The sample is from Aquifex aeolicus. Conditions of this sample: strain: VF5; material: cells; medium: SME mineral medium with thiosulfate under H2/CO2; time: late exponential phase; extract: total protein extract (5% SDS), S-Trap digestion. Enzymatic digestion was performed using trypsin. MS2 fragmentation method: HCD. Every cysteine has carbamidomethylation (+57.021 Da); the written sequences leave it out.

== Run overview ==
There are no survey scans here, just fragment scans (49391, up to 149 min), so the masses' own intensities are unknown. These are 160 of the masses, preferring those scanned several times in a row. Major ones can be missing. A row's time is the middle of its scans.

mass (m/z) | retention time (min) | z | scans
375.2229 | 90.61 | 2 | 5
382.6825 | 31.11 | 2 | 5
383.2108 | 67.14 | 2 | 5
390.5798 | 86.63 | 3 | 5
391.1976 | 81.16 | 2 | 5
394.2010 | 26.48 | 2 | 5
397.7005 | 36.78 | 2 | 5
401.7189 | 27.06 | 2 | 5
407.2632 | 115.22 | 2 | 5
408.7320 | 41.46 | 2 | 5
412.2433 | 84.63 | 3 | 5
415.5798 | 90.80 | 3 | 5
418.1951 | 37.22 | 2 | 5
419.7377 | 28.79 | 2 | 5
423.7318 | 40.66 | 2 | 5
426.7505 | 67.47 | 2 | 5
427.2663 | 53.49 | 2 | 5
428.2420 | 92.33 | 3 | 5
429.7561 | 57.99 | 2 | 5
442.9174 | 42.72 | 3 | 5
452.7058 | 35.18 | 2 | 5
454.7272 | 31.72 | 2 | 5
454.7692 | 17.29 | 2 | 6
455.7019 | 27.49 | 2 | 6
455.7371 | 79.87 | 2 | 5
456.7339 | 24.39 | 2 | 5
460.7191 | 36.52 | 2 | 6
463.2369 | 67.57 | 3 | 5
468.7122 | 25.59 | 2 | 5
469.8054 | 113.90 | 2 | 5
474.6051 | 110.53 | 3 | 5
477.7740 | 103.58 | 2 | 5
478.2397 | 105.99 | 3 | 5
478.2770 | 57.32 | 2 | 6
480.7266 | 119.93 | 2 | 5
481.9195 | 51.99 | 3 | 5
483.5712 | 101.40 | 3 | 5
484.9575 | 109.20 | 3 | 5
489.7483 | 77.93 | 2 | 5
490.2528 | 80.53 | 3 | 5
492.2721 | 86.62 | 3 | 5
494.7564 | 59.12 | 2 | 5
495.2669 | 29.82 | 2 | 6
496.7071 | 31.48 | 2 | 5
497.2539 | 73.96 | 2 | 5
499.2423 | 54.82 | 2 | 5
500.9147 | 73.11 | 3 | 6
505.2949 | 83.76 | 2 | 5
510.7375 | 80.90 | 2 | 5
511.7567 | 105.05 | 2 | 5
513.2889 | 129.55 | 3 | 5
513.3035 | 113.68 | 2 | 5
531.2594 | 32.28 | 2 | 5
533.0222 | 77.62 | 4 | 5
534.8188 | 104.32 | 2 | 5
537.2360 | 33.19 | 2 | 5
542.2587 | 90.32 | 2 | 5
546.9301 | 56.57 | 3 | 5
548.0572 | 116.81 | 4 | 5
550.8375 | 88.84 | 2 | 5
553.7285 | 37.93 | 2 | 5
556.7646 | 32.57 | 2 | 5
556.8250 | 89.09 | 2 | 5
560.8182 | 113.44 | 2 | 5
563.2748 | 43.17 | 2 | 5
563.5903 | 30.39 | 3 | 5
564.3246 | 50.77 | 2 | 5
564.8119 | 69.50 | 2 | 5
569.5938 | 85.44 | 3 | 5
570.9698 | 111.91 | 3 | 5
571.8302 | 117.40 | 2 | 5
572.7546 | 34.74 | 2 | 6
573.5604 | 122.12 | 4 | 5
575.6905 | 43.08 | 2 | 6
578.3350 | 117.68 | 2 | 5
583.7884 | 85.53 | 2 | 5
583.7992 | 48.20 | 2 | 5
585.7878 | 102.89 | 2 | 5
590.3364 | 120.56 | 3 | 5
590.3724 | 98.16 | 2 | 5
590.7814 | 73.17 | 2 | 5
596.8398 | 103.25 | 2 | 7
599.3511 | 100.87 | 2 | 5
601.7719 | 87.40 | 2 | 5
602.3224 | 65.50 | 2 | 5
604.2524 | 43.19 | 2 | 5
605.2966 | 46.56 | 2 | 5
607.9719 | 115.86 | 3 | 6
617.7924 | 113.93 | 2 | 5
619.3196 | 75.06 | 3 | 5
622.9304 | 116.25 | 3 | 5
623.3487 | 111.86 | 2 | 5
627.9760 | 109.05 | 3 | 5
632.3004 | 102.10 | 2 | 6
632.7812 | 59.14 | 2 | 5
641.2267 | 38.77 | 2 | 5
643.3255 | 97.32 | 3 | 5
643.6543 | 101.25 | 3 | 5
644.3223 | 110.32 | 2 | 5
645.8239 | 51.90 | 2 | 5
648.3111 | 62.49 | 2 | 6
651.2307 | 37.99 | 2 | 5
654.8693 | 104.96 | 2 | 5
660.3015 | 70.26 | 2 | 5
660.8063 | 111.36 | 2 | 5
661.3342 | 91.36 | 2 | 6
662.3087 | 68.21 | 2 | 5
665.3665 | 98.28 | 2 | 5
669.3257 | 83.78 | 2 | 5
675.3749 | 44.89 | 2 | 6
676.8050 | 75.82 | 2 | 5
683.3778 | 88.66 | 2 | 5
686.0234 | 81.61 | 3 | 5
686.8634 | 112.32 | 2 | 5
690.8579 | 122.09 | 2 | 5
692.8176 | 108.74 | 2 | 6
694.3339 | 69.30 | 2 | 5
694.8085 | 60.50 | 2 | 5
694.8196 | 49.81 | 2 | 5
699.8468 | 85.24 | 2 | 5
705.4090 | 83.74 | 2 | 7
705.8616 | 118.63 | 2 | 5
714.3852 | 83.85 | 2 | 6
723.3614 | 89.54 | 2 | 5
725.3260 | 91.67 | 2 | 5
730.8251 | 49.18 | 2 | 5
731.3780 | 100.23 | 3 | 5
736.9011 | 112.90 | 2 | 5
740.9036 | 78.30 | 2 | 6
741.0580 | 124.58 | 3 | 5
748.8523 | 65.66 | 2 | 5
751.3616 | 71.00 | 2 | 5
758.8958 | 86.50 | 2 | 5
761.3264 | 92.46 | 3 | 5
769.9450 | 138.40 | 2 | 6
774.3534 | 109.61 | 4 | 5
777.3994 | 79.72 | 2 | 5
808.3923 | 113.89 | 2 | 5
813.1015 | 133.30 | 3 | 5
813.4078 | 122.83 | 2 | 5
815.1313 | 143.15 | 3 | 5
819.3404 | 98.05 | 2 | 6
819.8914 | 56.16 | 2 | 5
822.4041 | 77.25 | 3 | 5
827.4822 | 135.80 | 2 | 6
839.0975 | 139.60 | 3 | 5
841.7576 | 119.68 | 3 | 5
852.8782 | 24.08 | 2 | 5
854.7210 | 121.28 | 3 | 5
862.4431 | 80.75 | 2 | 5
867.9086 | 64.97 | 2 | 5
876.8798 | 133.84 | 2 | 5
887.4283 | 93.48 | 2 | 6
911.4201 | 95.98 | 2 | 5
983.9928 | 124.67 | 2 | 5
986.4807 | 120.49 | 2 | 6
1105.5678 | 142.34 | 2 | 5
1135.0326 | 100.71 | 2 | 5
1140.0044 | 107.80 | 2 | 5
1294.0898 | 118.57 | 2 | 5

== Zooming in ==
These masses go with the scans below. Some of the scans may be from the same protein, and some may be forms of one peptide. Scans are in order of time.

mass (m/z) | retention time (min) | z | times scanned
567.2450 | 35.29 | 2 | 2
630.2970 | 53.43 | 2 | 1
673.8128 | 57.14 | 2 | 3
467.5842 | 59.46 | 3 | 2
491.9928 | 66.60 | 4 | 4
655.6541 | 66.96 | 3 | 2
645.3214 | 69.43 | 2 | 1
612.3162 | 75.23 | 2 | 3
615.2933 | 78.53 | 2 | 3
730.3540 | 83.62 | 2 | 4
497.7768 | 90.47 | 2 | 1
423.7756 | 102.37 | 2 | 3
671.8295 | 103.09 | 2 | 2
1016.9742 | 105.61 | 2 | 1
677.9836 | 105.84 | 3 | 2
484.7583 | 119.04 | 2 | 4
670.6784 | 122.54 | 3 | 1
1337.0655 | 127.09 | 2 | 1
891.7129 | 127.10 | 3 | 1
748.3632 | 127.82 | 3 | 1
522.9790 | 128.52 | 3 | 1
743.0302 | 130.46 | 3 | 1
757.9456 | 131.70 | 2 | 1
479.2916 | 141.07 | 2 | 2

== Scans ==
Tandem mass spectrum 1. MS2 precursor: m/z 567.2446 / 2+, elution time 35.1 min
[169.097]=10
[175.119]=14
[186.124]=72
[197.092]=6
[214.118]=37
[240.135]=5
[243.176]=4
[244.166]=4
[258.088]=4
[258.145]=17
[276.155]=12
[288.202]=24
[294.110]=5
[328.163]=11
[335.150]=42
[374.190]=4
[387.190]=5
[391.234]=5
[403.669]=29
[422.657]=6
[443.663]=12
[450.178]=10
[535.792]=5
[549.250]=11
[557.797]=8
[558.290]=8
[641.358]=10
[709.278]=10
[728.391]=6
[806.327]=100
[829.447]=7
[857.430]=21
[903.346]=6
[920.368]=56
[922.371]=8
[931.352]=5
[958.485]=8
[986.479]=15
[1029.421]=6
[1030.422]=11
Plausible peptides: {"NVNPCVDCR": "high, 99%"}
Source protein: Thil AANH domain-containing protein (aq_898, O67046)
Annotated peaks:
175.12: y1
186.12: a2
197.09: b2-NH3
214.12: b2
328.16: b3
335.15: y2
403.67: y6^2+
450.18: y3
549.25: y4
709.28: y5
806.33: y6
903.35: y7-NH3
920.37: y7

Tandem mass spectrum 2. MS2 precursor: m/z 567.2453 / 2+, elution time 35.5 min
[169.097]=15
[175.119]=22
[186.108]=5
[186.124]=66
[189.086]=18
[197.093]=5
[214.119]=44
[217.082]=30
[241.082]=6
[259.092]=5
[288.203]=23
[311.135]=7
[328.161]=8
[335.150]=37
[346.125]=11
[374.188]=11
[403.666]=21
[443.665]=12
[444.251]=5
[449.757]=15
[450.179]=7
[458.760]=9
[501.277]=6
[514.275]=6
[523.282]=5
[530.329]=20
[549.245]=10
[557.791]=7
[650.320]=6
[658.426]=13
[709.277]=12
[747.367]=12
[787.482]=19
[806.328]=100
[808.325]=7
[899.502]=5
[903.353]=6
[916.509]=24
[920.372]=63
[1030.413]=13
The same precursor as scan 1 and at about the same time. Recurring here: that scan's y1, y2, y3, y4, y5, y6, y6^2+ and y7.
Plausible peptides: {"NVNPCVDCR": "high, 99%"}
Source protein: Thil AANH domain-containing protein (aq_898, O67046)
Annotated peaks:
175.12: y1
186.12: a2
197.09: b2-NH3
214.12: b2
311.14: b3-NH3
328.16: b3
335.15: y2
403.67: y6^2+
450.18: y3
549.25: y4
709.28: y5
806.33: y6
903.35: y7-NH3
920.37: y7

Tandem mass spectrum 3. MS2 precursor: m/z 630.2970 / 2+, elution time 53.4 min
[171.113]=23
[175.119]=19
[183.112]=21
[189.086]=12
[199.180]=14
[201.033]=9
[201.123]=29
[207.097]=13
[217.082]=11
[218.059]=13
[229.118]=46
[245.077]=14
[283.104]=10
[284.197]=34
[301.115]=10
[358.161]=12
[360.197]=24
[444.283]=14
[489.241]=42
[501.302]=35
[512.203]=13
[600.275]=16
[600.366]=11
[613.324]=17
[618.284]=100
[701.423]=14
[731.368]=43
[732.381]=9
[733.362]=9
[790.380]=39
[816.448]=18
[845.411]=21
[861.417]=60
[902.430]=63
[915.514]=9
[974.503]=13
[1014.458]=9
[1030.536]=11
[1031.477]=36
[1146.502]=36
Plausible peptides: {"LDEGNIEEANR": "high, 99%"}
Source protein: Ancillary SecYEG translocon subunit/Cell division coordinator CpoB TPR domain-containing protein (aq_1247, O67290)
Annotated peaks:
175.12: y1
201.12: a2
217.08: int DE-CO
229.12: b2
245.08: int DE
283.10: int EGN-H2O
301.12: int EGN
358.16: b3
360.20: y3
489.24: y4
512.20: b5-NH3
600.28: y5-H2O
618.28: y5
731.37: y6
845.41: y7
902.43: y8
1031.48: y9
1146.50: y10

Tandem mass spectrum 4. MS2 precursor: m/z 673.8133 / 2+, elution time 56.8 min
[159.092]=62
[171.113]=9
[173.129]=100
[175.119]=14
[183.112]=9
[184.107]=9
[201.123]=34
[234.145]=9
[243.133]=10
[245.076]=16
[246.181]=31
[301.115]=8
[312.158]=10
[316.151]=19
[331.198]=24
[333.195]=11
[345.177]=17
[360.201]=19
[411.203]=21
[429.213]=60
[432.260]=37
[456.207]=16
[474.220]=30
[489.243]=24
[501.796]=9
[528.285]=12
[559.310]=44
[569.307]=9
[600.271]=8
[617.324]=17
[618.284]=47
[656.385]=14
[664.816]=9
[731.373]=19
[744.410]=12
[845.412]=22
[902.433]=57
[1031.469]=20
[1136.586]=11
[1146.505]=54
Compared with scan 3, this peptide measures about 87.03 Da heavier. Recurring here: scan 3's y3, y4, y5, y6, y7, y8, y9 and y10. Shifted by that mass: scan 3's b2 to 316.15 (b3 here).
Plausible peptides: {"SLDEGNIEEANR": "high, 99%"}
Source protein: Ancillary SecYEG translocon subunit/Cell division coordinator CpoB TPR domain-containing protein (aq_1247, O67290)
Annotated peaks:
173.13: a2
175.12: y1
183.11: b2-H2O
201.12: b2
243.13: int IE
245.08: int DE
301.12: int EGN
316.15: b3
360.20: y3
489.24: y4
600.27: y5-H2O
618.28: y5
731.37: y6
845.41: y7
902.43: y8
1031.47: y9
1146.51: y10

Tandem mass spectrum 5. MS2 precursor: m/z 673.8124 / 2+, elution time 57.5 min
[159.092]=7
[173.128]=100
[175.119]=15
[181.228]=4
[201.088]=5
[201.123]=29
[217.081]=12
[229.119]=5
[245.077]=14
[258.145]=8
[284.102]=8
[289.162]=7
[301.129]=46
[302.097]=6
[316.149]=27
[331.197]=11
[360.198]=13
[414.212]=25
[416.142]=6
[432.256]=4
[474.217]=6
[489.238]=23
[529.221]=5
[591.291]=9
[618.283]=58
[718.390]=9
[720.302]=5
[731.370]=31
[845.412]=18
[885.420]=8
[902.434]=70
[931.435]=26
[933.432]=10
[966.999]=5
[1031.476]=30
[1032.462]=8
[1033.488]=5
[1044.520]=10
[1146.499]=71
Same precursor as scan 4. Recurring here: scan 4's y3, y4, y5, y6, y7, y8, y9 and y10.
Plausible peptides: {"SLDEGNIEEANR": "high, 99%"}
Source protein: Ancillary SecYEG translocon subunit/Cell division coordinator CpoB TPR domain-containing protein (aq_1247, O67290)
Annotated peaks:
173.13: a2
175.12: y1
201.09: int EA
201.12: b2
217.08: int DE-CO
229.12: int LD
245.08: int DE
289.16: y2
302.10: int DEG
316.15: b3
360.20: y3
416.14: int DEGN
489.24: y4
618.28: y5
731.37: y6
845.41: y7
902.43: y8
1031.48: y9
1146.50: y10

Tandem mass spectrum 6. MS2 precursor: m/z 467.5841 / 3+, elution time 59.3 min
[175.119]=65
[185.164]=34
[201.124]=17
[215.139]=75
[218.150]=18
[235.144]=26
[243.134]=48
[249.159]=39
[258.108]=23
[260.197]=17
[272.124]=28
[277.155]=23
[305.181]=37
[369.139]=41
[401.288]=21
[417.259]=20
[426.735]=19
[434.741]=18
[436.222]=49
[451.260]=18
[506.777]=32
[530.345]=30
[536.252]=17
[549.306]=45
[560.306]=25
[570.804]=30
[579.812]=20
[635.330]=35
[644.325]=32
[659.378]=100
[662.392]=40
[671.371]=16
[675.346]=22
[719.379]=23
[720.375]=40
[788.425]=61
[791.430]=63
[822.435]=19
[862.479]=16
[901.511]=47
Plausible peptides: {"IEEQLEEINKR": "high, 99%"}
Source protein: Ancillary SecYEG translocon subunit/Cell division coordinator CpoB TPR domain-containing protein (aq_1247, O67290)
Annotated peaks:
175.12: y1
215.14: a2
243.13: b2
258.11: int EQ
417.26: y3
451.26: y7^2+
506.78: y8-NH3^2+
530.35: y4
570.80: y9-H2O^2+
579.81: y9^2+
635.33: y10-H2O^2+
644.33: y10^2+
659.38: y5
788.43: y6
901.51: y7
Apparently also in the isolation window: AAELIMSAK (2+, m/z 467.26): y2 218.15, b3 272.12, y3 305.18, y4 436.22, y5 549.31, y6 662.39, y7 791.43

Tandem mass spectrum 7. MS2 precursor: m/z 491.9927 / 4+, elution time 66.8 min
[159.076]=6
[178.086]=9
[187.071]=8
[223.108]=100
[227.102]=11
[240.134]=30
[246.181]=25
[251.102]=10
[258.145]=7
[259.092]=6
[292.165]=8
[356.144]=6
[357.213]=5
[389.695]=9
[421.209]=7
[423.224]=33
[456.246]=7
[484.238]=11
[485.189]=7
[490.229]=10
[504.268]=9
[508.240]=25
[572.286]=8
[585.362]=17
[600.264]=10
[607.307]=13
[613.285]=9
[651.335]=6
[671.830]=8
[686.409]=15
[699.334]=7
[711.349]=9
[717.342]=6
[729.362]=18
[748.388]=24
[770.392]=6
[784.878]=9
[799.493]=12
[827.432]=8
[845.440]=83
Plausible peptides: {"SYKEPEEEKPPFEEVK": "fairly high, 90%"}
Source protein: Ancillary SecYEG translocon subunit/Cell division coordinator CpoB TPR domain-containing protein (aq_1247, O67290)
Annotated peaks:
223.11: a2
227.10: int EP
240.13: int KE-H2O
246.18: y2
251.10: b2
258.15: int KE
259.09: int EE
292.17: int YK
356.14: int EPE
357.21: y3-H2O
421.21: int YKE
423.22: y7^2+
484.24: int KEPE
485.19: int EPEE
490.23: b4-H2O
504.27: y4
508.24: b4
572.29: y14^3+
600.26: int PPFEE
607.31: y10-H2O^2+
613.29: int PEEEK
651.34: y5
671.83: y11-H2O^2+
699.33: int PPFEEV
729.36: y12^2+
748.39: y6
784.88: y13-H2O^2+
827.43: y7-H2O
845.44: y7

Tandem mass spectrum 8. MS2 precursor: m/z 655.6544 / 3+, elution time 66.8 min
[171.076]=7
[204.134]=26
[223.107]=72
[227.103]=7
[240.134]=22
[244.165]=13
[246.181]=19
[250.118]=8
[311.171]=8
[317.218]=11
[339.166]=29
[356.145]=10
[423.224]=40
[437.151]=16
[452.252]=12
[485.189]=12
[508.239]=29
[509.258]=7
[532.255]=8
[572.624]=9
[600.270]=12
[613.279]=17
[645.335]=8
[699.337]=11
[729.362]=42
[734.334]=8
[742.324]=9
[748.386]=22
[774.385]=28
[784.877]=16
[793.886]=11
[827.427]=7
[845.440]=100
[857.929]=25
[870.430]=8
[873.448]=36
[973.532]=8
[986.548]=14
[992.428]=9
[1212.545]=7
Same neutral mass as scan 7, at another charge and at about the same time. Shared peaks include scan 7's b4, y2, y6, y7, y7^2+ and y12^2+.
Plausible peptides: {"SYKEPEEEKPPFEEVK": "high, 99%"}
Source protein: Ancillary SecYEG translocon subunit/Cell division coordinator CpoB TPR domain-containing protein (aq_1247, O67290)
Annotated peaks:
223.11: a2
227.10: int EP
246.18: y2
356.15: int EPE
423.22: y7^2+
452.25: int EKPP
485.19: int EPEE
508.24: b4
600.27: int PPFEE
613.28: int PEEEK
699.34: int PPFEEV
729.36: y12^2+
734.33: b6
748.39: y6
784.88: y13-H2O^2+
793.89: y13^2+
827.43: y7-H2O
845.44: y7
857.93: y14^2+
973.53: y8
992.43: b8

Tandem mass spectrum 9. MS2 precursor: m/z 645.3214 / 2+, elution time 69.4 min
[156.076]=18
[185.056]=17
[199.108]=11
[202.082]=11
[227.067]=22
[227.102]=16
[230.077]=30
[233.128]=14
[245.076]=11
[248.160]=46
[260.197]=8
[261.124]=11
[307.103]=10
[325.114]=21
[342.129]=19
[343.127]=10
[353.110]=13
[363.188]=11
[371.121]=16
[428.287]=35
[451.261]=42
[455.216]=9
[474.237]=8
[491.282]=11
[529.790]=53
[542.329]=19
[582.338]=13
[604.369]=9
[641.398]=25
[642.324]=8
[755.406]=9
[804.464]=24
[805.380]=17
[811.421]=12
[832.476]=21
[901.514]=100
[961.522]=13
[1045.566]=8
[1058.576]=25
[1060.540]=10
Plausible peptides: {"EDGSPYVNPAIK": "high, 99%"}
Source protein: Thil AANH domain-containing protein (aq_898, O67046)
Annotated peaks:
227.07: b2-H2O
245.08: b2
260.20: y2
371.12: b4-H2O
428.29: y4
451.26: y8^2+
474.24: int PYVN
542.33: y5
641.40: y6
642.32: int PYVNPA
804.46: y7
901.51: y8
1045.57: y10

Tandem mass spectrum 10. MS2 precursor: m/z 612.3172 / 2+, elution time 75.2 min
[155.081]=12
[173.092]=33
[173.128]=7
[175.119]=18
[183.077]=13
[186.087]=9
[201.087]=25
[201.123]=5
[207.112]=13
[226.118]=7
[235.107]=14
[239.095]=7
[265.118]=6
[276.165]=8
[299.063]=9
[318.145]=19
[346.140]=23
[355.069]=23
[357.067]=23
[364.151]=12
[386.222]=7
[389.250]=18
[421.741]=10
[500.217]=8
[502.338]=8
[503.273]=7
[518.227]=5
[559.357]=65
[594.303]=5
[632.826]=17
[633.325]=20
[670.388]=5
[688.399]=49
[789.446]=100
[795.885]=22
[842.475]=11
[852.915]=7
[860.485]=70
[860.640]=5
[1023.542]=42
Plausible peptides: {"EAYATEGIITR": "high, 99%"}
Source protein: Thil AANH domain-containing protein (aq_898, O67046)
Annotated peaks:
173.09: a2
175.12: y1
183.08: b2-H2O
201.09: b2
207.11: int AY-CO
235.11: int AY
276.17: y2
346.14: b3-H2O
364.15: b3
386.22: y7-H2O^2+
389.25: y3
421.74: y8-H2O^2+
502.34: y4
503.27: y9-H2O^2+
518.23: b5-H2O
559.36: y5
670.39: y6-H2O
688.40: y6
789.45: y7
842.48: y8-H2O
860.49: y8
1023.54: y9

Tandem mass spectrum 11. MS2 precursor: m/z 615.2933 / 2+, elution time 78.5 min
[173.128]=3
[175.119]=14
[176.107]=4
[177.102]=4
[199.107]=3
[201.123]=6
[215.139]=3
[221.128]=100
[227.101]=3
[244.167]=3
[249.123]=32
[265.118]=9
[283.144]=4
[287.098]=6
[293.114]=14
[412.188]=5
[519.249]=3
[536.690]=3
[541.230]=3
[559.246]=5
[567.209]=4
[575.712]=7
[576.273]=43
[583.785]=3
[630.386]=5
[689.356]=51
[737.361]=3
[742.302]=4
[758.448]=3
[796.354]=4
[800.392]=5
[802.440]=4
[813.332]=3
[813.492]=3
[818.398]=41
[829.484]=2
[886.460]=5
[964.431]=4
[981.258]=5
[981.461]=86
Plausible peptides: {"TFYELGNTER": "high, 99%"}
Source protein: Ancillary SecYEG translocon subunit/Cell division coordinator CpoB TPR domain-containing protein (aq_1247, O67290)
Annotated peaks:
175.12: y1
221.13: a2
249.12: b2
265.12: int YE-CO
293.11: int YE
412.19: b3
519.25: y4
541.23: b4
559.25: y5-NH3
576.27: y5
689.36: y6
800.39: y7-H2O
818.40: y7
964.43: y8-NH3
981.46: y8

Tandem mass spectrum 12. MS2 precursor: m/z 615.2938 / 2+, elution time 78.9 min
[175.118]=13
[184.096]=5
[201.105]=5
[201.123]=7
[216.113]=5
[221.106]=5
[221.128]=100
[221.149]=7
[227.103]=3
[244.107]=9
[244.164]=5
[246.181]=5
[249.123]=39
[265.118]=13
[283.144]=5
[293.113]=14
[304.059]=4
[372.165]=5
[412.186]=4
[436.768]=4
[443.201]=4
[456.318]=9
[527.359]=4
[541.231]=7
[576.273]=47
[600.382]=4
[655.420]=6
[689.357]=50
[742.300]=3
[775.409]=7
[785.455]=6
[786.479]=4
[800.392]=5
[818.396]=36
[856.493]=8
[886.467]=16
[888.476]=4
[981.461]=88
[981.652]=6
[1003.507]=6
The same precursor as scan 11 and at about the same time. Recurring here: that scan's b2, b3, b4, y1, y5, y6, y7 and y8.
Plausible peptides: {"TFYELGNTER": "high, 99%"}
Source protein: Ancillary SecYEG translocon subunit/Cell division coordinator CpoB TPR domain-containing protein (aq_1247, O67290)
Annotated peaks:
175.12: y1
221.13: a2
249.12: b2
265.12: int YE-CO
293.11: int YE
412.19: b3
541.23: b4
576.27: y5
689.36: y6
800.39: y7-H2O
818.40: y7
981.46: y8

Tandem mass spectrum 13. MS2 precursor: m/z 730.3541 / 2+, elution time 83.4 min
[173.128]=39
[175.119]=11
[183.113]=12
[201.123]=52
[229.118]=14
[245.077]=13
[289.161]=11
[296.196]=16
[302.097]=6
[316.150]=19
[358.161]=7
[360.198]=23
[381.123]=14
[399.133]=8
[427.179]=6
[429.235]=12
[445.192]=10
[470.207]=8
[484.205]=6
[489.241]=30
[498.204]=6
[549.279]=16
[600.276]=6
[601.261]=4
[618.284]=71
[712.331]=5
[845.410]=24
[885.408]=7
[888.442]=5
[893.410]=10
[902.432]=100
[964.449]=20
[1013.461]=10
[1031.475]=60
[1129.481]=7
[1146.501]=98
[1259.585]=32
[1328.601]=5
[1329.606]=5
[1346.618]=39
Relative to scan 4, the neutral mass is about 113.08 Da heavier. Recurring here: that scan's y1, y3, y4, y5, y7, y8, y9 and y10. Moved by the same mass: that scan's b3 to 429.24 (b4 here).
Plausible peptides: {"ISLDEGNIEEANR": "high, 99%"}
Source protein: Ancillary SecYEG translocon subunit/Cell division coordinator CpoB TPR domain-containing protein (aq_1247, O67290)
Annotated peaks:
173.13: a2
175.12: y1
183.11: b2-H2O
201.12: b2
229.12: int LD
245.08: int DE
289.16: y2
296.20: b3-H2O
302.10: int DEG
316.15: int SLD
358.16: int LDE
360.20: y3
429.24: b4
445.19: int SLDE
489.24: y4
600.28: y5-H2O
601.26: y5-NH3
618.28: y5
845.41: y7
885.41: y8-NH3
902.43: y8
1013.46: y9-H2O
1031.48: y9
1129.48: y10-NH3
1146.50: y10
1259.59: y11
1328.60: y12-H2O
1329.61: y12-H2O isotope
1346.62: y12

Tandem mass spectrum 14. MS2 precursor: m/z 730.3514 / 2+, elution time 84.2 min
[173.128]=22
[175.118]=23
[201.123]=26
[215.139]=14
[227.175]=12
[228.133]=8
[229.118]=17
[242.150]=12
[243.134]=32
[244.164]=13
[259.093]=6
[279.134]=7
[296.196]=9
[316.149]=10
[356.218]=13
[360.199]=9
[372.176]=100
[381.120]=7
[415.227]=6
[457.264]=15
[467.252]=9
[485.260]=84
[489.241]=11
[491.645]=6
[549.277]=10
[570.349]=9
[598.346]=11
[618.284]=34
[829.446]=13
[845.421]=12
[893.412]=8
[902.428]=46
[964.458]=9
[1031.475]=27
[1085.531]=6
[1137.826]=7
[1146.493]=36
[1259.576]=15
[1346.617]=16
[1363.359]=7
Same precursor as scan 13. Recurring here: scan 13's y3, y4, y5, y8, y9, y10, y11 and y12.
Plausible peptides: {"ISLDEGNIEEANR": "high, 99%"}
Source protein: Ancillary SecYEG translocon subunit/Cell division coordinator CpoB TPR domain-containing protein (aq_1247, O67290)
Annotated peaks:
173.13: a2
175.12: y1
201.12: b2
296.20: b3-H2O
316.15: int SLD
360.20: y3
372.18: int IEE
489.24: y4
618.28: y5
902.43: y8
1031.48: y9
1146.49: y10
1259.58: y11
1346.62: y12

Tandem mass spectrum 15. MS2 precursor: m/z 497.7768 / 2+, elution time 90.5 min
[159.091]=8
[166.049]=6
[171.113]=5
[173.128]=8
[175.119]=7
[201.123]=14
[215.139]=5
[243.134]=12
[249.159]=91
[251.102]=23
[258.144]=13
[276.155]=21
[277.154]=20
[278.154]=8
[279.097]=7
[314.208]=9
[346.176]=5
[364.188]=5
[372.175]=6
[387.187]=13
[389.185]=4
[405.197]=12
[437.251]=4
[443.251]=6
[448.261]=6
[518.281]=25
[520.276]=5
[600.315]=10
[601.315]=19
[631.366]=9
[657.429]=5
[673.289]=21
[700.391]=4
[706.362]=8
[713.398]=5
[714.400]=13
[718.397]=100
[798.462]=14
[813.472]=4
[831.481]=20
Plausible peptides: {"YLSILEEK": "high, 99%"}
Source protein: Ancillary SecYEG translocon subunit/Cell division coordinator CpoB TPR domain-containing protein (aq_1247, O67290)
Annotated peaks:
173.13: int LS-CO
201.12: int LS
215.14: int LE-CO
243.13: int LE
249.16: a2
258.14: y2-H2O
276.16: y2
277.15: b2
314.21: int LSI
346.18: b3-H2O
364.19: b3
372.18: int LEE
387.19: y3-H2O
405.20: y3
443.25: int SILE
518.28: y4
631.37: y5
700.39: y6-H2O
718.40: y6
813.47: y7-H2O
831.48: y7

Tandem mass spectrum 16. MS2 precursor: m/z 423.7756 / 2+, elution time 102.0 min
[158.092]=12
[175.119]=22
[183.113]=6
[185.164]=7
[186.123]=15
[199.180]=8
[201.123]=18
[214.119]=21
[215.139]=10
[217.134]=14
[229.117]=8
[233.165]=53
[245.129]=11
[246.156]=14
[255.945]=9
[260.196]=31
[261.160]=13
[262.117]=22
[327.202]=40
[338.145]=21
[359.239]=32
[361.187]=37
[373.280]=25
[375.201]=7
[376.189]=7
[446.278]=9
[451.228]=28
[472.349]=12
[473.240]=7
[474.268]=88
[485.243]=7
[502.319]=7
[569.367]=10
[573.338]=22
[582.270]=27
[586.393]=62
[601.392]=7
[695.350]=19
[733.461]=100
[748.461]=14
Plausible peptides: {"IFNVLIK": "high, 99%"}
Source protein: Ancillary SecYEG translocon subunit/Cell division coordinator CpoB TPR domain-containing protein (aq_1247, O67290)
Annotated peaks:
186.12: int NV-CO
214.12: int NV
233.17: a2
260.20: y2
261.16: b2
262.12: int FN
327.20: int NVL
361.19: int FNV
373.28: y3
375.20: b3
446.28: a4
472.35: y4
474.27: b4
569.37: y5-NH3
586.39: y5
733.46: y6

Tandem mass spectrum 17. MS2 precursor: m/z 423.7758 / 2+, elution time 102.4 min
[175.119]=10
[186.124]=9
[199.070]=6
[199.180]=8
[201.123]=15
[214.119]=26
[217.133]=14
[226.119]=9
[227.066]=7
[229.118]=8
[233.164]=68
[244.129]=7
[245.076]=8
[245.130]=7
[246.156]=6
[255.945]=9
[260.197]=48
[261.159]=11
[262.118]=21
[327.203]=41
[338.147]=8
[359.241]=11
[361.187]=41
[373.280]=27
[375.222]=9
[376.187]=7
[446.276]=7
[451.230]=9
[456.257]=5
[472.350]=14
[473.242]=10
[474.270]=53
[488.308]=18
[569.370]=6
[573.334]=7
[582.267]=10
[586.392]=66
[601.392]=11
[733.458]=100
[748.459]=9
Same precursor as scan 16 and at about the same time. Shared peaks include that scan's b2, b4, y2, y3, y4, y5 and y6.
Plausible peptides: {"IFNVLIK": "high, 99%"}
Source protein: Ancillary SecYEG translocon subunit/Cell division coordinator CpoB TPR domain-containing protein (aq_1247, O67290)
Annotated peaks:
186.12: int NV-CO
214.12: int NV
233.16: a2
260.20: y2
261.16: b2
262.12: int FN
327.20: int NVL
361.19: int FNV
373.28: y3
446.28: a4
456.26: b4-H2O
472.35: y4
474.27: b4
569.37: y5-NH3
586.39: y5
733.46: y6

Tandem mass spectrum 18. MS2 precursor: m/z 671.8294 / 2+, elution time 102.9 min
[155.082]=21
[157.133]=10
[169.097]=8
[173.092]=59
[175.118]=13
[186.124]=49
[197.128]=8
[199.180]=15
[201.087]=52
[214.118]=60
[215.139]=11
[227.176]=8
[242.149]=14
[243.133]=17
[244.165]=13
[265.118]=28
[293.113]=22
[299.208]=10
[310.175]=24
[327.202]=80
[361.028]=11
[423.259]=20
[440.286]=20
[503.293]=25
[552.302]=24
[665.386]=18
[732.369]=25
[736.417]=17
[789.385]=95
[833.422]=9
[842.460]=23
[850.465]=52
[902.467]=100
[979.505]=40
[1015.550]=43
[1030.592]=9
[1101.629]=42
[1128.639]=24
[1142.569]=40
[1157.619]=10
Plausible peptides: {"AEYENALELYK": "high, 99%"}
Source protein: Ancillary SecYEG translocon subunit/Cell division coordinator CpoB TPR domain-containing protein (aq_1247, O67290)
Annotated peaks:
173.09: a2
201.09: b2
310.18: y2
423.26: y3
552.30: y4
665.39: y5
736.42: y6
850.47: y7
979.51: y8
1142.57: y9
Apparently also in the isolation window: NVLIIGGGDGGTLR (2+, m/z 671.38): y1 175.12, b2 214.12, b3 327.20, b4 440.29, y5 503.29, y9 789.39, y10 902.47, y11 1015.55, y12 1128.64

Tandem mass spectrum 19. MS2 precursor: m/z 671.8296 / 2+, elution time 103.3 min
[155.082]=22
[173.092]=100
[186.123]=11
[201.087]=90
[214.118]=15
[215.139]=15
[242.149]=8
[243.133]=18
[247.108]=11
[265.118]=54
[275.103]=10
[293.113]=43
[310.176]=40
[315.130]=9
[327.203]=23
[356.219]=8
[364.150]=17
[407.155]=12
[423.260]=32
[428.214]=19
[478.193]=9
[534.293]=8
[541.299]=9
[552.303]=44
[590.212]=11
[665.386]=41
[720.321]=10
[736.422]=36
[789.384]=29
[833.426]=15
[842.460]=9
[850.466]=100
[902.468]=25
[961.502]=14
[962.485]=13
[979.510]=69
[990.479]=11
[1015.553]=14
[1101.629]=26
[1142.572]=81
The same precursor as scan 18 and at about the same time. The peaks in common include scan 18's y2, y3, y4, y5, y6, y7, y8 and y9.
Plausible peptides: {"AEYENALELYK": "high, 99%"}
Source protein: Ancillary SecYEG translocon subunit/Cell division coordinator CpoB TPR domain-containing protein (aq_1247, O67290)
Annotated peaks:
173.09: a2
201.09: b2
215.14: int LE-CO
243.13: int LE
265.12: int EY-CO
275.10: int EY-H2O
293.11: int EY
310.18: y2
315.13: int ENA
356.22: int LEL
364.15: b3
407.16: int YEN
423.26: y3
428.21: int ENAL
478.19: int YENA
534.29: y4-H2O
552.30: y4
590.21: b5-NH3
665.39: y5
736.42: y6
850.47: y7
961.50: y8-H2O
962.49: y8-NH3
979.51: y8
1142.57: y9
Apparently also in the isolation window: NVLIIGGGDGGTLR (2+, m/z 671.38): b2 214.12, b3 327.20, y9 789.38, y10 902.47, y11 1015.55

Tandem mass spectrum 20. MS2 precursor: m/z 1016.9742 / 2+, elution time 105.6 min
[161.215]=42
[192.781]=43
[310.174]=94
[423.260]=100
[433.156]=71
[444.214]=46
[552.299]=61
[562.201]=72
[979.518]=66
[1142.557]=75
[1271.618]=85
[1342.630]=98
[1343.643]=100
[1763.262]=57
Plausible peptides: {"STEDEKAEYENALELYK as its M+1 isotope": "high, 99%"}
Source protein: Ancillary SecYEG translocon subunit/Cell division coordinator CpoB TPR domain-containing protein (aq_1247, O67290)
Annotated peaks:
310.17: y2
423.26: y3
433.16: b4
552.30: y4
562.20: b5
979.52: y8
1142.56: y9
1271.62: y10
1342.63: y11
1343.64: y11 isotope

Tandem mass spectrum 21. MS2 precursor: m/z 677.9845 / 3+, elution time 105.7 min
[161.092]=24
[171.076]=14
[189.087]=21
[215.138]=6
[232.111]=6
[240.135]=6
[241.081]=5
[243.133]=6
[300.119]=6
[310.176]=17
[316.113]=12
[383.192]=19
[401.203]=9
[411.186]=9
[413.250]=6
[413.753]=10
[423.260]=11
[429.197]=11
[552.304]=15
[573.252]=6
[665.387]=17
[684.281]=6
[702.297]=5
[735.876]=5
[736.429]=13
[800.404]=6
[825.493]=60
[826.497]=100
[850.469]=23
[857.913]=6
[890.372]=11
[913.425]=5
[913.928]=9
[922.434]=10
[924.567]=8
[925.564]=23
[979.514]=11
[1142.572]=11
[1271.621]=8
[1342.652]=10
Compared with scan 19, this peptide measures about 689.29 Da heavier. Shared peaks include that scan's y2, y3, y4, y5, y6, y7, y8 and y9. Shifted by that mass: that scan's b2 to 890.37 (b8 here).
Plausible peptides: {"STEDEKAEYENALELYK": "high, 99%"}
Source protein: Ancillary SecYEG translocon subunit/Cell division coordinator CpoB TPR domain-containing protein (aq_1247, O67290)
Annotated peaks:
161.09: a2
171.08: b2-H2O
189.09: b2
215.14: int LE-CO
243.13: int LE
300.12: b3-H2O
310.18: y2
423.26: y3
552.30: y4
665.39: y5
684.28: b12^2+
735.88: y12^2+
736.43: y6
800.40: y13^2+
850.47: y7
857.91: y14^2+
890.37: b8
913.43: y15-H2O^2+
913.93: y15-NH3^2+
922.43: y15^2+
979.51: y8
1142.57: y9
1271.62: y10
1342.65: y11

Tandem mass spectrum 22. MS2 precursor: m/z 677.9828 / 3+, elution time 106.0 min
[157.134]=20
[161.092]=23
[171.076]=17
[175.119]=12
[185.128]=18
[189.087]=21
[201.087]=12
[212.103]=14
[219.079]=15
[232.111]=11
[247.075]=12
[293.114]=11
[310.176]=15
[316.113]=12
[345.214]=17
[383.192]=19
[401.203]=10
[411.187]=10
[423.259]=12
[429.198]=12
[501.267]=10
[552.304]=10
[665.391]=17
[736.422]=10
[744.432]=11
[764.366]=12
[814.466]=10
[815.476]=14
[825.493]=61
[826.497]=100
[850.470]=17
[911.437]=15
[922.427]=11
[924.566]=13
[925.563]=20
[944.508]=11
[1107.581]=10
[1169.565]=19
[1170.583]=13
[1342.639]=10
The same precursor as scan 21 and at about the same time. The peaks in common include scan 21's y2, y3, y4, y5, y6, y7, y11 and y15^2+.
Plausible peptides: {"STEDEKAEYENALELYK": "high, 99%"}
Source protein: Ancillary SecYEG translocon subunit/Cell division coordinator CpoB TPR domain-containing protein (aq_1247, O67290)
Annotated peaks:
161.09: a2
171.08: b2-H2O
189.09: b2
310.18: y2
423.26: y3
552.30: y4
665.39: y5
736.42: y6
850.47: y7
922.43: y15^2+
1342.64: y11

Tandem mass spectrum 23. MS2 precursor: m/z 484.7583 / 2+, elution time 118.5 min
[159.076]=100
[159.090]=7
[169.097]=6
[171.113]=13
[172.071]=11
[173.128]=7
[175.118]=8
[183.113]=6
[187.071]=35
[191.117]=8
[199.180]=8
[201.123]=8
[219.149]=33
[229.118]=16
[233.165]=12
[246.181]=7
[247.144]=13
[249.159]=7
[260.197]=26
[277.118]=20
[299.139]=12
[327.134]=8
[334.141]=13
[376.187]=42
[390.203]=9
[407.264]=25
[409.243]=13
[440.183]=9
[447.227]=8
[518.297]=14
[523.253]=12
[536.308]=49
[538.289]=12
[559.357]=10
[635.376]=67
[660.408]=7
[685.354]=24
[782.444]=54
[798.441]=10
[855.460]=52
Plausible peptides: {"DAFVEFIK": "high, 99%"}
Source protein: Ancillary SecYEG translocon subunit/Cell division coordinator CpoB TPR domain-containing protein (aq_1247, O67290)
Annotated peaks:
159.08: a2
187.07: b2
201.12: int VE-CO
219.15: int FV-CO
229.12: int VE
247.14: int FV
260.20: y2
277.12: int EF
334.14: b3
376.19: int FVE
390.20: int EFI
407.26: y3
447.23: int AFVE
518.30: y4-H2O
523.25: int FVEF
536.31: y4
635.38: y5
782.44: y6
Apparently also in the isolation window: LGLFEYVK (2+, m/z 484.78): b2 171.11, y2 246.18, y3 409.24, y4 538.29, y5 685.35, y6 798.44, y7 855.46

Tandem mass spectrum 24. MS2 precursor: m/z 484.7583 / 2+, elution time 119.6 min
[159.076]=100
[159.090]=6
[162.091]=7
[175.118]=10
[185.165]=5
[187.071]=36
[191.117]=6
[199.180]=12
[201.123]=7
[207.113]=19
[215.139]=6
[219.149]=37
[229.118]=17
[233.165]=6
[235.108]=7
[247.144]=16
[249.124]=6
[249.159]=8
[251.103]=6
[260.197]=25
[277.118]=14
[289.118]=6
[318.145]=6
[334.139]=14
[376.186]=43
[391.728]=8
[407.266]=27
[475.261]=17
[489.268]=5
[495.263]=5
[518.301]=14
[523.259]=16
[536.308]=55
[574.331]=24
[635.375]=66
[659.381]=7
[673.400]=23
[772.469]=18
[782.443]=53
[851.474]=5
Same precursor as scan 23. The peaks in common include that scan's b2, b3, y2, y3, y4, y5 and y6.
Plausible peptides: {"DAFVEFIK": "high, 99%"}
Source protein: Ancillary SecYEG translocon subunit/Cell division coordinator CpoB TPR domain-containing protein (aq_1247, O67290)
Annotated peaks:
159.08: a2
187.07: b2
201.12: int VE-CO
219.15: int FV-CO
229.12: int VE
247.14: int FV
249.12: int EF-CO
260.20: y2
277.12: int EF
334.14: b3
376.19: int FVE
391.73: y6^2+
407.27: y3
489.27: int VEFI
518.30: y4-H2O
536.31: y4
635.38: y5
782.44: y6

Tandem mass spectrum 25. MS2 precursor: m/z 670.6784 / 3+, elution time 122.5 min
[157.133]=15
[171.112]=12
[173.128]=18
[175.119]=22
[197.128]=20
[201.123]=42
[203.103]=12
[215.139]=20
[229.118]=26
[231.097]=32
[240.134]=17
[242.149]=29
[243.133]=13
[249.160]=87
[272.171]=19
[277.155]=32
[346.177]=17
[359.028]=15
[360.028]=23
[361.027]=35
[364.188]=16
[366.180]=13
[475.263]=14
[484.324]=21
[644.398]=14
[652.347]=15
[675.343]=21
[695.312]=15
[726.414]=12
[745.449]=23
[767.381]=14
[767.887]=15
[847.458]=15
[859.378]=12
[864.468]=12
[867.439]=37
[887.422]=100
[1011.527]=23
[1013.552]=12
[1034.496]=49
Plausible peptides: {"YLSILEEKFPDAEATQR": "high, 99%"}
Source protein: Ancillary SecYEG translocon subunit/Cell division coordinator CpoB TPR domain-containing protein (aq_1247, O67290)
Annotated peaks:
173.13: int LS-CO
175.12: y1
201.12: int LS
215.14: int LE-CO
243.13: int LE
249.16: a2
277.16: b2
346.18: b3-H2O
364.19: b3
475.26: y4
675.34: y6
767.38: y13^2+
767.89: y13^2+ isotope
867.44: y15^2+
887.42: y8
1034.50: y9

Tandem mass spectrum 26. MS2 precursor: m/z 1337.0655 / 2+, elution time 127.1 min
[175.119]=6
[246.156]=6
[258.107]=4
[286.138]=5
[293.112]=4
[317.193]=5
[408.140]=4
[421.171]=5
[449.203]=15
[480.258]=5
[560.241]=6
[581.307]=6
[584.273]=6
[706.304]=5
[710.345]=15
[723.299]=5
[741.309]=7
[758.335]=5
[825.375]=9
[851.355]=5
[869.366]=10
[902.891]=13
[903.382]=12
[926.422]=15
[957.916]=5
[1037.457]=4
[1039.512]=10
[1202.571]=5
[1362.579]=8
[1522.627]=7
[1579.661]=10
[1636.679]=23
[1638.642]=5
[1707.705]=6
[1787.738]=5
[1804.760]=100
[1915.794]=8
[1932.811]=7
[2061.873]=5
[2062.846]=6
Plausible peptides: {"YGLDYEQPAGGCCYLTDETYAAR": "high, 99%"}
Source protein: Thil AANH domain-containing protein (aq_898, O67046)
Annotated peaks:
175.12: y1
246.16: y2
258.11: int EQ
286.14: int GLD
293.11: int YE
317.19: y3
408.14: int DYE
421.17: int YEQ
449.20: b4
480.26: y4
581.31: y5
710.35: y6
723.30: b6-H2O
741.31: b6
825.38: y7
851.36: b7-H2O
869.37: b7
902.89: y16^2+
926.42: y8
957.92: y17-H2O^2+
1037.46: b9
1039.51: y9
1202.57: y10
1362.58: y11
1522.63: y12
1579.66: y13
1636.68: y14
1707.71: y15
1787.74: y16-NH3
1804.76: y16
1915.79: y17-NH3
1932.81: y17
2061.87: y18

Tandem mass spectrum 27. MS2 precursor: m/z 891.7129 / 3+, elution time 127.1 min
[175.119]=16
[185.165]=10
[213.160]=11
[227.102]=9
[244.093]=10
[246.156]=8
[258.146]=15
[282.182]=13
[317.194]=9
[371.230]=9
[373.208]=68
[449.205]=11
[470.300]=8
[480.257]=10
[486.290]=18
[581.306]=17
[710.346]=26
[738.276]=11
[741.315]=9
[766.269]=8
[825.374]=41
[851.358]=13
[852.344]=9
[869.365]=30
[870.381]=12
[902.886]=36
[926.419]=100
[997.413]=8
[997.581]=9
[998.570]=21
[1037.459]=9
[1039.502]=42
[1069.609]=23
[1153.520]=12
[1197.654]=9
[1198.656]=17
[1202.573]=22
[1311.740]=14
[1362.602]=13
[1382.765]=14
The same neutral mass as scan 26, at another charge and at about the same time. The peaks in common include scan 26's y5, y6, y7, y8, y9, y10, y11 and y16^2+.
Plausible peptides: {"YGLDYEQPAGGCCYLTDETYAAR": "high, 99%"}
Source protein: Thil AANH domain-containing protein (aq_898, O67046)
Annotated peaks:
175.12: y1
246.16: y2
317.19: y3
449.21: b4
480.26: y4
581.31: y5
710.35: y6
741.32: b6
825.37: y7
851.36: b7-H2O
852.34: b7-NH3
869.37: b7
902.89: y16^2+
926.42: y8
1037.46: b9
1039.50: y9
1202.57: y10
1362.60: y11
Apparently also in the isolation window: IVSVALEAGANAVVIPEK (2+, m/z 890.51): b2 213.16, y3 373.21, b5 470.30, y4 486.29, y12 1197.65

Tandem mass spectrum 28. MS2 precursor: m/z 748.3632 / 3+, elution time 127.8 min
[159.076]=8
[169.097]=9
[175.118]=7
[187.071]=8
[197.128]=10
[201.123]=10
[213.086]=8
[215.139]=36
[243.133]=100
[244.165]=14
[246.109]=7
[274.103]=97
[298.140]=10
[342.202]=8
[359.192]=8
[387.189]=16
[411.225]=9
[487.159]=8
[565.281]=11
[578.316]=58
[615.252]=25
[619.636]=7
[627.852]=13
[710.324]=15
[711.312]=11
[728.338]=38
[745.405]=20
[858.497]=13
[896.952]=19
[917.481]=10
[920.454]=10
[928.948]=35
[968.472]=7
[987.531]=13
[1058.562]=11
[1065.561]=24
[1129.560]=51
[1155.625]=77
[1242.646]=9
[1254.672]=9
Plausible peptides: {"SGELPDCNKLPDTYFM[+15.9949]LVK": "fairly high, 90%"}
Source protein: Ancillary SecYEG translocon subunit/Cell division coordinator CpoB TPR domain-containing protein (aq_1247, O67290)
Annotated peaks:
246.11: a3
274.10: b3
359.19: a4
387.19: b4
487.16: int PDCN
565.28: y9^2+
615.25: int PDCNK
728.34: int PDCNKL
896.95: y15-CH4SO^2+
917.48: y7
928.95: y15^2+
1065.56: y9-CH4SO
1129.56: y9
1242.65: y10
Apparently also in the isolation window: LEVPAELGLEEAVK (2+, m/z 748.91): b2 243.13, b3 342.20, y7 745.41, y8 858.50, y9 987.53, y11 1155.63

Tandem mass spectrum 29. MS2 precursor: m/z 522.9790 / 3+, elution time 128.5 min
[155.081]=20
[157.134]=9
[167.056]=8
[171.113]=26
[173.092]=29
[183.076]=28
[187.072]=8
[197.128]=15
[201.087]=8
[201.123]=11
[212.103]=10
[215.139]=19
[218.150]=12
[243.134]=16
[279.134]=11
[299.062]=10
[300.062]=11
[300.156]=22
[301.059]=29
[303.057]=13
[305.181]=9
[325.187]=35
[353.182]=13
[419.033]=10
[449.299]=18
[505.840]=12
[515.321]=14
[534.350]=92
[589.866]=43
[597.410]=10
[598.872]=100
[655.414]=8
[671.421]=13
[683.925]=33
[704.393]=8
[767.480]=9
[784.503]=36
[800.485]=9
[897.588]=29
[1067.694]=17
Plausible peptides: {"EAGLEGLILRPLSAK": "high, 99%"}
Source protein: Thil AANH domain-containing protein (aq_898, O67046)
Annotated peaks:
171.11: int GL
173.09: a2
183.08: b2-H2O
187.07: int EG
201.09: b2
201.12: y2-NH3
215.14: int LE-CO
218.15: y2
243.13: int LE
300.16: int GLE
305.18: y3
353.18: b4-H2O
449.30: y8^2+
505.84: y9^2+
515.32: y5
534.35: y10^2+
589.87: y11-H2O^2+
598.87: y11^2+
655.41: y12^2+
671.42: y6
683.93: y13^2+
767.48: y7-NH3
784.50: y7
897.59: y8
1067.69: y10

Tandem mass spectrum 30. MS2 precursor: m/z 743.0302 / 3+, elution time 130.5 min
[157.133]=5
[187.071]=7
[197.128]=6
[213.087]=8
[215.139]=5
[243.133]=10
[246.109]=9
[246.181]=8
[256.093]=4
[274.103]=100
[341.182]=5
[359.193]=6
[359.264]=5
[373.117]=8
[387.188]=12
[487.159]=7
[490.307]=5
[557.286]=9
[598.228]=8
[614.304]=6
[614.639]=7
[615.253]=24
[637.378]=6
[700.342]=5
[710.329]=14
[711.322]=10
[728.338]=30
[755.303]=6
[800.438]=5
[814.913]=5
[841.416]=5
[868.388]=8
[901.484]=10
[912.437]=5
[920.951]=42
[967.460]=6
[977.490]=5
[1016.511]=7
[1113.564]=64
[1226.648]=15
Compared with scan 28, the neutral mass is about 16.00 Da lighter. The peaks in common include scan 28's b3 and b4. Moved by the same mass, divided by the ion's charge: scan 28's y7 to 901.48, y9 to 1113.56, y9^2+ to 557.29, y10 to 1226.65, y15^2+ to 920.95.
Plausible peptides: {"SGELPDCNKLPDTYFMLVK": "high, 99%"}
Source protein: Ancillary SecYEG translocon subunit/Cell division coordinator CpoB TPR domain-containing protein (aq_1247, O67290)
Annotated peaks:
187.07: int GE
213.09: int PD
215.14: int EL-CO
243.13: int EL
246.11: a3
246.18: y2
256.09: b3-H2O
274.10: b3
359.19: a4
359.26: y3
373.12: int PDC
387.19: b4
487.16: int PDCN
490.31: y4
557.29: y9^2+
615.25: int PDCNK
637.38: y5
728.34: int PDCNKL
755.30: int PDTYFM
800.44: y6
814.91: y13^2+
901.48: y7
912.44: y15-NH3^2+
920.95: y15^2+
977.49: y16^2+
1016.51: y8
1113.56: y9
1226.65: y10

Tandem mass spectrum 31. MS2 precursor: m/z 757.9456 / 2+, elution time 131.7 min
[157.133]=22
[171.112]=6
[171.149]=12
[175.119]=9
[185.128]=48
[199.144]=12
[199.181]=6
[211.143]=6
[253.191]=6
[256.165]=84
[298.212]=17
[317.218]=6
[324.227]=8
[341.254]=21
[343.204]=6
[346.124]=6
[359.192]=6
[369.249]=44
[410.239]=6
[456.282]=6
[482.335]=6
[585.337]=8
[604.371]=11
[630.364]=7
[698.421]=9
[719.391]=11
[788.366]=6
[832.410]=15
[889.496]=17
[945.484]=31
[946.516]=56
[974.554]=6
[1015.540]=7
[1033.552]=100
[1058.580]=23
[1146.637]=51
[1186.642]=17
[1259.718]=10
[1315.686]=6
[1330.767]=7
Plausible peptides: {"ALALLSGGLDSSLAVK": "high, 99%"}
Source protein: Thil AANH domain-containing protein (aq_898, O67046)
Annotated peaks:
157.13: a2
171.11: int GL
185.13: b2
256.17: b3
298.21: int LAL
317.22: y3
341.25: a4
359.19: int SSLA
369.25: b4
482.34: b5
604.37: y6
630.36: y13^2+
719.39: y7
889.50: y9
946.52: y10
1015.54: y11-H2O
1033.55: y11
1146.64: y12
1259.72: y13
1330.77: y14

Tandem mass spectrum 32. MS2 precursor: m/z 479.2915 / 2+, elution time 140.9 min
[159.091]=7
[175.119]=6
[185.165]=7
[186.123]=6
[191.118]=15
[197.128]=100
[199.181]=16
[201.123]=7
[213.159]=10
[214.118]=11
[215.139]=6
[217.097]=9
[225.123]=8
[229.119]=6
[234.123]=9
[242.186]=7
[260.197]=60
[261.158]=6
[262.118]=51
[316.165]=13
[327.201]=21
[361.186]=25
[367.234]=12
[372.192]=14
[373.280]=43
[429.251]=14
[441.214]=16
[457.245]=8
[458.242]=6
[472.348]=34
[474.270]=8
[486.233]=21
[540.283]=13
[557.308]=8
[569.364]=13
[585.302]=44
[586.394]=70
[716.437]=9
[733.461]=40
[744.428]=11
Relative to scan 17, the neutral mass is about 111.03 Da heavier. Shared peaks include that scan's y2, y3, y4, y5 and y6. Moved by the same mass: that scan's b2 to 372.19 (b3 here), b4 to 585.30 (b5 here).
Plausible peptides: {"[-17.0265]-QIFNVLIK": "high, 99%"}
Source protein: Ancillary SecYEG translocon subunit/Cell division coordinator CpoB TPR domain-containing protein (aq_1247, O67290)
Annotated peaks:
185.17: int VL-CO
186.12: int NV-CO
197.13: a2
213.16: int VL
214.12: int NV
225.12: b2
234.12: int FN-CO
242.19: y2-H2O
260.20: y2
261.16: int IF
262.12: int FN
327.20: int NVL
361.19: int FNV
367.23: y6^2+
372.19: b3
373.28: y3
458.24: a4
472.35: y4
474.27: int IFNV
486.23: b4
557.31: a5
569.36: y5-NH3
585.30: b5
586.39: y5
716.44: y6-NH3
733.46: y6

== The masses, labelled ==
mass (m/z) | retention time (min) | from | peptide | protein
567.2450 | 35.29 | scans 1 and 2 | NVNPCVDCR | Thil AANH domain-containing protein (O67046)
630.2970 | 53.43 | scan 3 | LDEGNIEEANR | Ancillary SecYEG translocon subunit/Cell division coordinator CpoB TPR domain-containing protein (O67290)
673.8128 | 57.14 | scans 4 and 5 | SLDEGNIEEANR | Ancillary SecYEG translocon subunit/Cell division coordinator CpoB TPR domain-containing protein (O67290)
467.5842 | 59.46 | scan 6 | IEEQLEEINKR | Ancillary SecYEG translocon subunit/Cell division coordinator CpoB TPR domain-containing protein (O67290)
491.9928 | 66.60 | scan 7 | SYKEPEEEKPPFEEVK | Ancillary SecYEG translocon subunit/Cell division coordinator CpoB TPR domain-containing protein (O67290)
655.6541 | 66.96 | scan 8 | SYKEPEEEKPPFEEVK | Ancillary SecYEG translocon subunit/Cell division coordinator CpoB TPR domain-containing protein (O67290)
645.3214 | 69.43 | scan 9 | EDGSPYVNPAIK | Thil AANH domain-containing protein (O67046)
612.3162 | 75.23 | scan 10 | EAYATEGIITR | Thil AANH domain-containing protein (O67046)
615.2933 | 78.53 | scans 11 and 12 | TFYELGNTER | Ancillary SecYEG translocon subunit/Cell division coordinator CpoB TPR domain-containing protein (O67290)
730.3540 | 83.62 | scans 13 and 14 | ISLDEGNIEEANR | Ancillary SecYEG translocon subunit/Cell division coordinator CpoB TPR domain-containing protein (O67290)
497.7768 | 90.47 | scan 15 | YLSILEEK | Ancillary SecYEG translocon subunit/Cell division coordinator CpoB TPR domain-containing protein (O67290)
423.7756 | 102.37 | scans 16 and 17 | IFNVLIK | Ancillary SecYEG translocon subunit/Cell division coordinator CpoB TPR domain-containing protein (O67290)
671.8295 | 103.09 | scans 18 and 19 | AEYENALELYK | Ancillary SecYEG translocon subunit/Cell division coordinator CpoB TPR domain-containing protein (O67290)
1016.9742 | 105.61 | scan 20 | STEDEKAEYENALELYK as its M+1 isotope | Ancillary SecYEG translocon subunit/Cell division coordinator CpoB TPR domain-containing protein (O67290)
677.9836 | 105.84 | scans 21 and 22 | STEDEKAEYENALELYK | Ancillary SecYEG translocon subunit/Cell division coordinator CpoB TPR domain-containing protein (O67290)
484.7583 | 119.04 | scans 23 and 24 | DAFVEFIK | Ancillary SecYEG translocon subunit/Cell division coordinator CpoB TPR domain-containing protein (O67290)
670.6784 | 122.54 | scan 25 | YLSILEEKFPDAEATQR | Ancillary SecYEG translocon subunit/Cell division coordinator CpoB TPR domain-containing protein (O67290)
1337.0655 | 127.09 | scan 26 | YGLDYEQPAGGCCYLTDETYAAR | Thil AANH domain-containing protein (O67046)
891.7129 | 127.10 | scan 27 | YGLDYEQPAGGCCYLTDETYAAR | Thil AANH domain-containing protein (O67046)
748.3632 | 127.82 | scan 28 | SGELPDCNKLPDTYFM[+15.9949]LVK | Ancillary SecYEG translocon subunit/Cell division coordinator CpoB TPR domain-containing protein (O67290)
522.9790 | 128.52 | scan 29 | EAGLEGLILRPLSAK | Thil AANH domain-containing protein (O67046)
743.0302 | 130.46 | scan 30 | SGELPDCNKLPDTYFMLVK | Ancillary SecYEG translocon subunit/Cell division coordinator CpoB TPR domain-containing protein (O67290)
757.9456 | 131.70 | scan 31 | ALALLSGGLDSSLAVK | Thil AANH domain-containing protein (O67046)
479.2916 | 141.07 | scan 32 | [-17.0265]-QIFNVLIK | Ancillary SecYEG translocon subunit/Cell division coordinator CpoB TPR domain-containing protein (O67290)

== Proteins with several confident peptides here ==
- Scans 1, 2, 9, 10, 26, 27, 29 and 31: 6 peptides of Thil AANH domain-containing protein (aq_898, O67046). These scans cover residues 6-21, 53-64, 96-104, 147-161, 197-219 and 222-232 of its 251 residues.
- Scans 3, 4, 5, 6, 7, 8, 11, 12, 13, 14, 15, 16, 17, 18, 19, 20, 21, 22, 23, 24, 25, 28, 30 and 32: 14 peptides of Ancillary SecYEG translocon subunit/Cell division coordinator CpoB TPR domain-containing protein (aq_1247, O67290). These scans cover residues 46-56, 71-103, 112-119, 137-146, 149-156 and 160-208 of its 217 residues.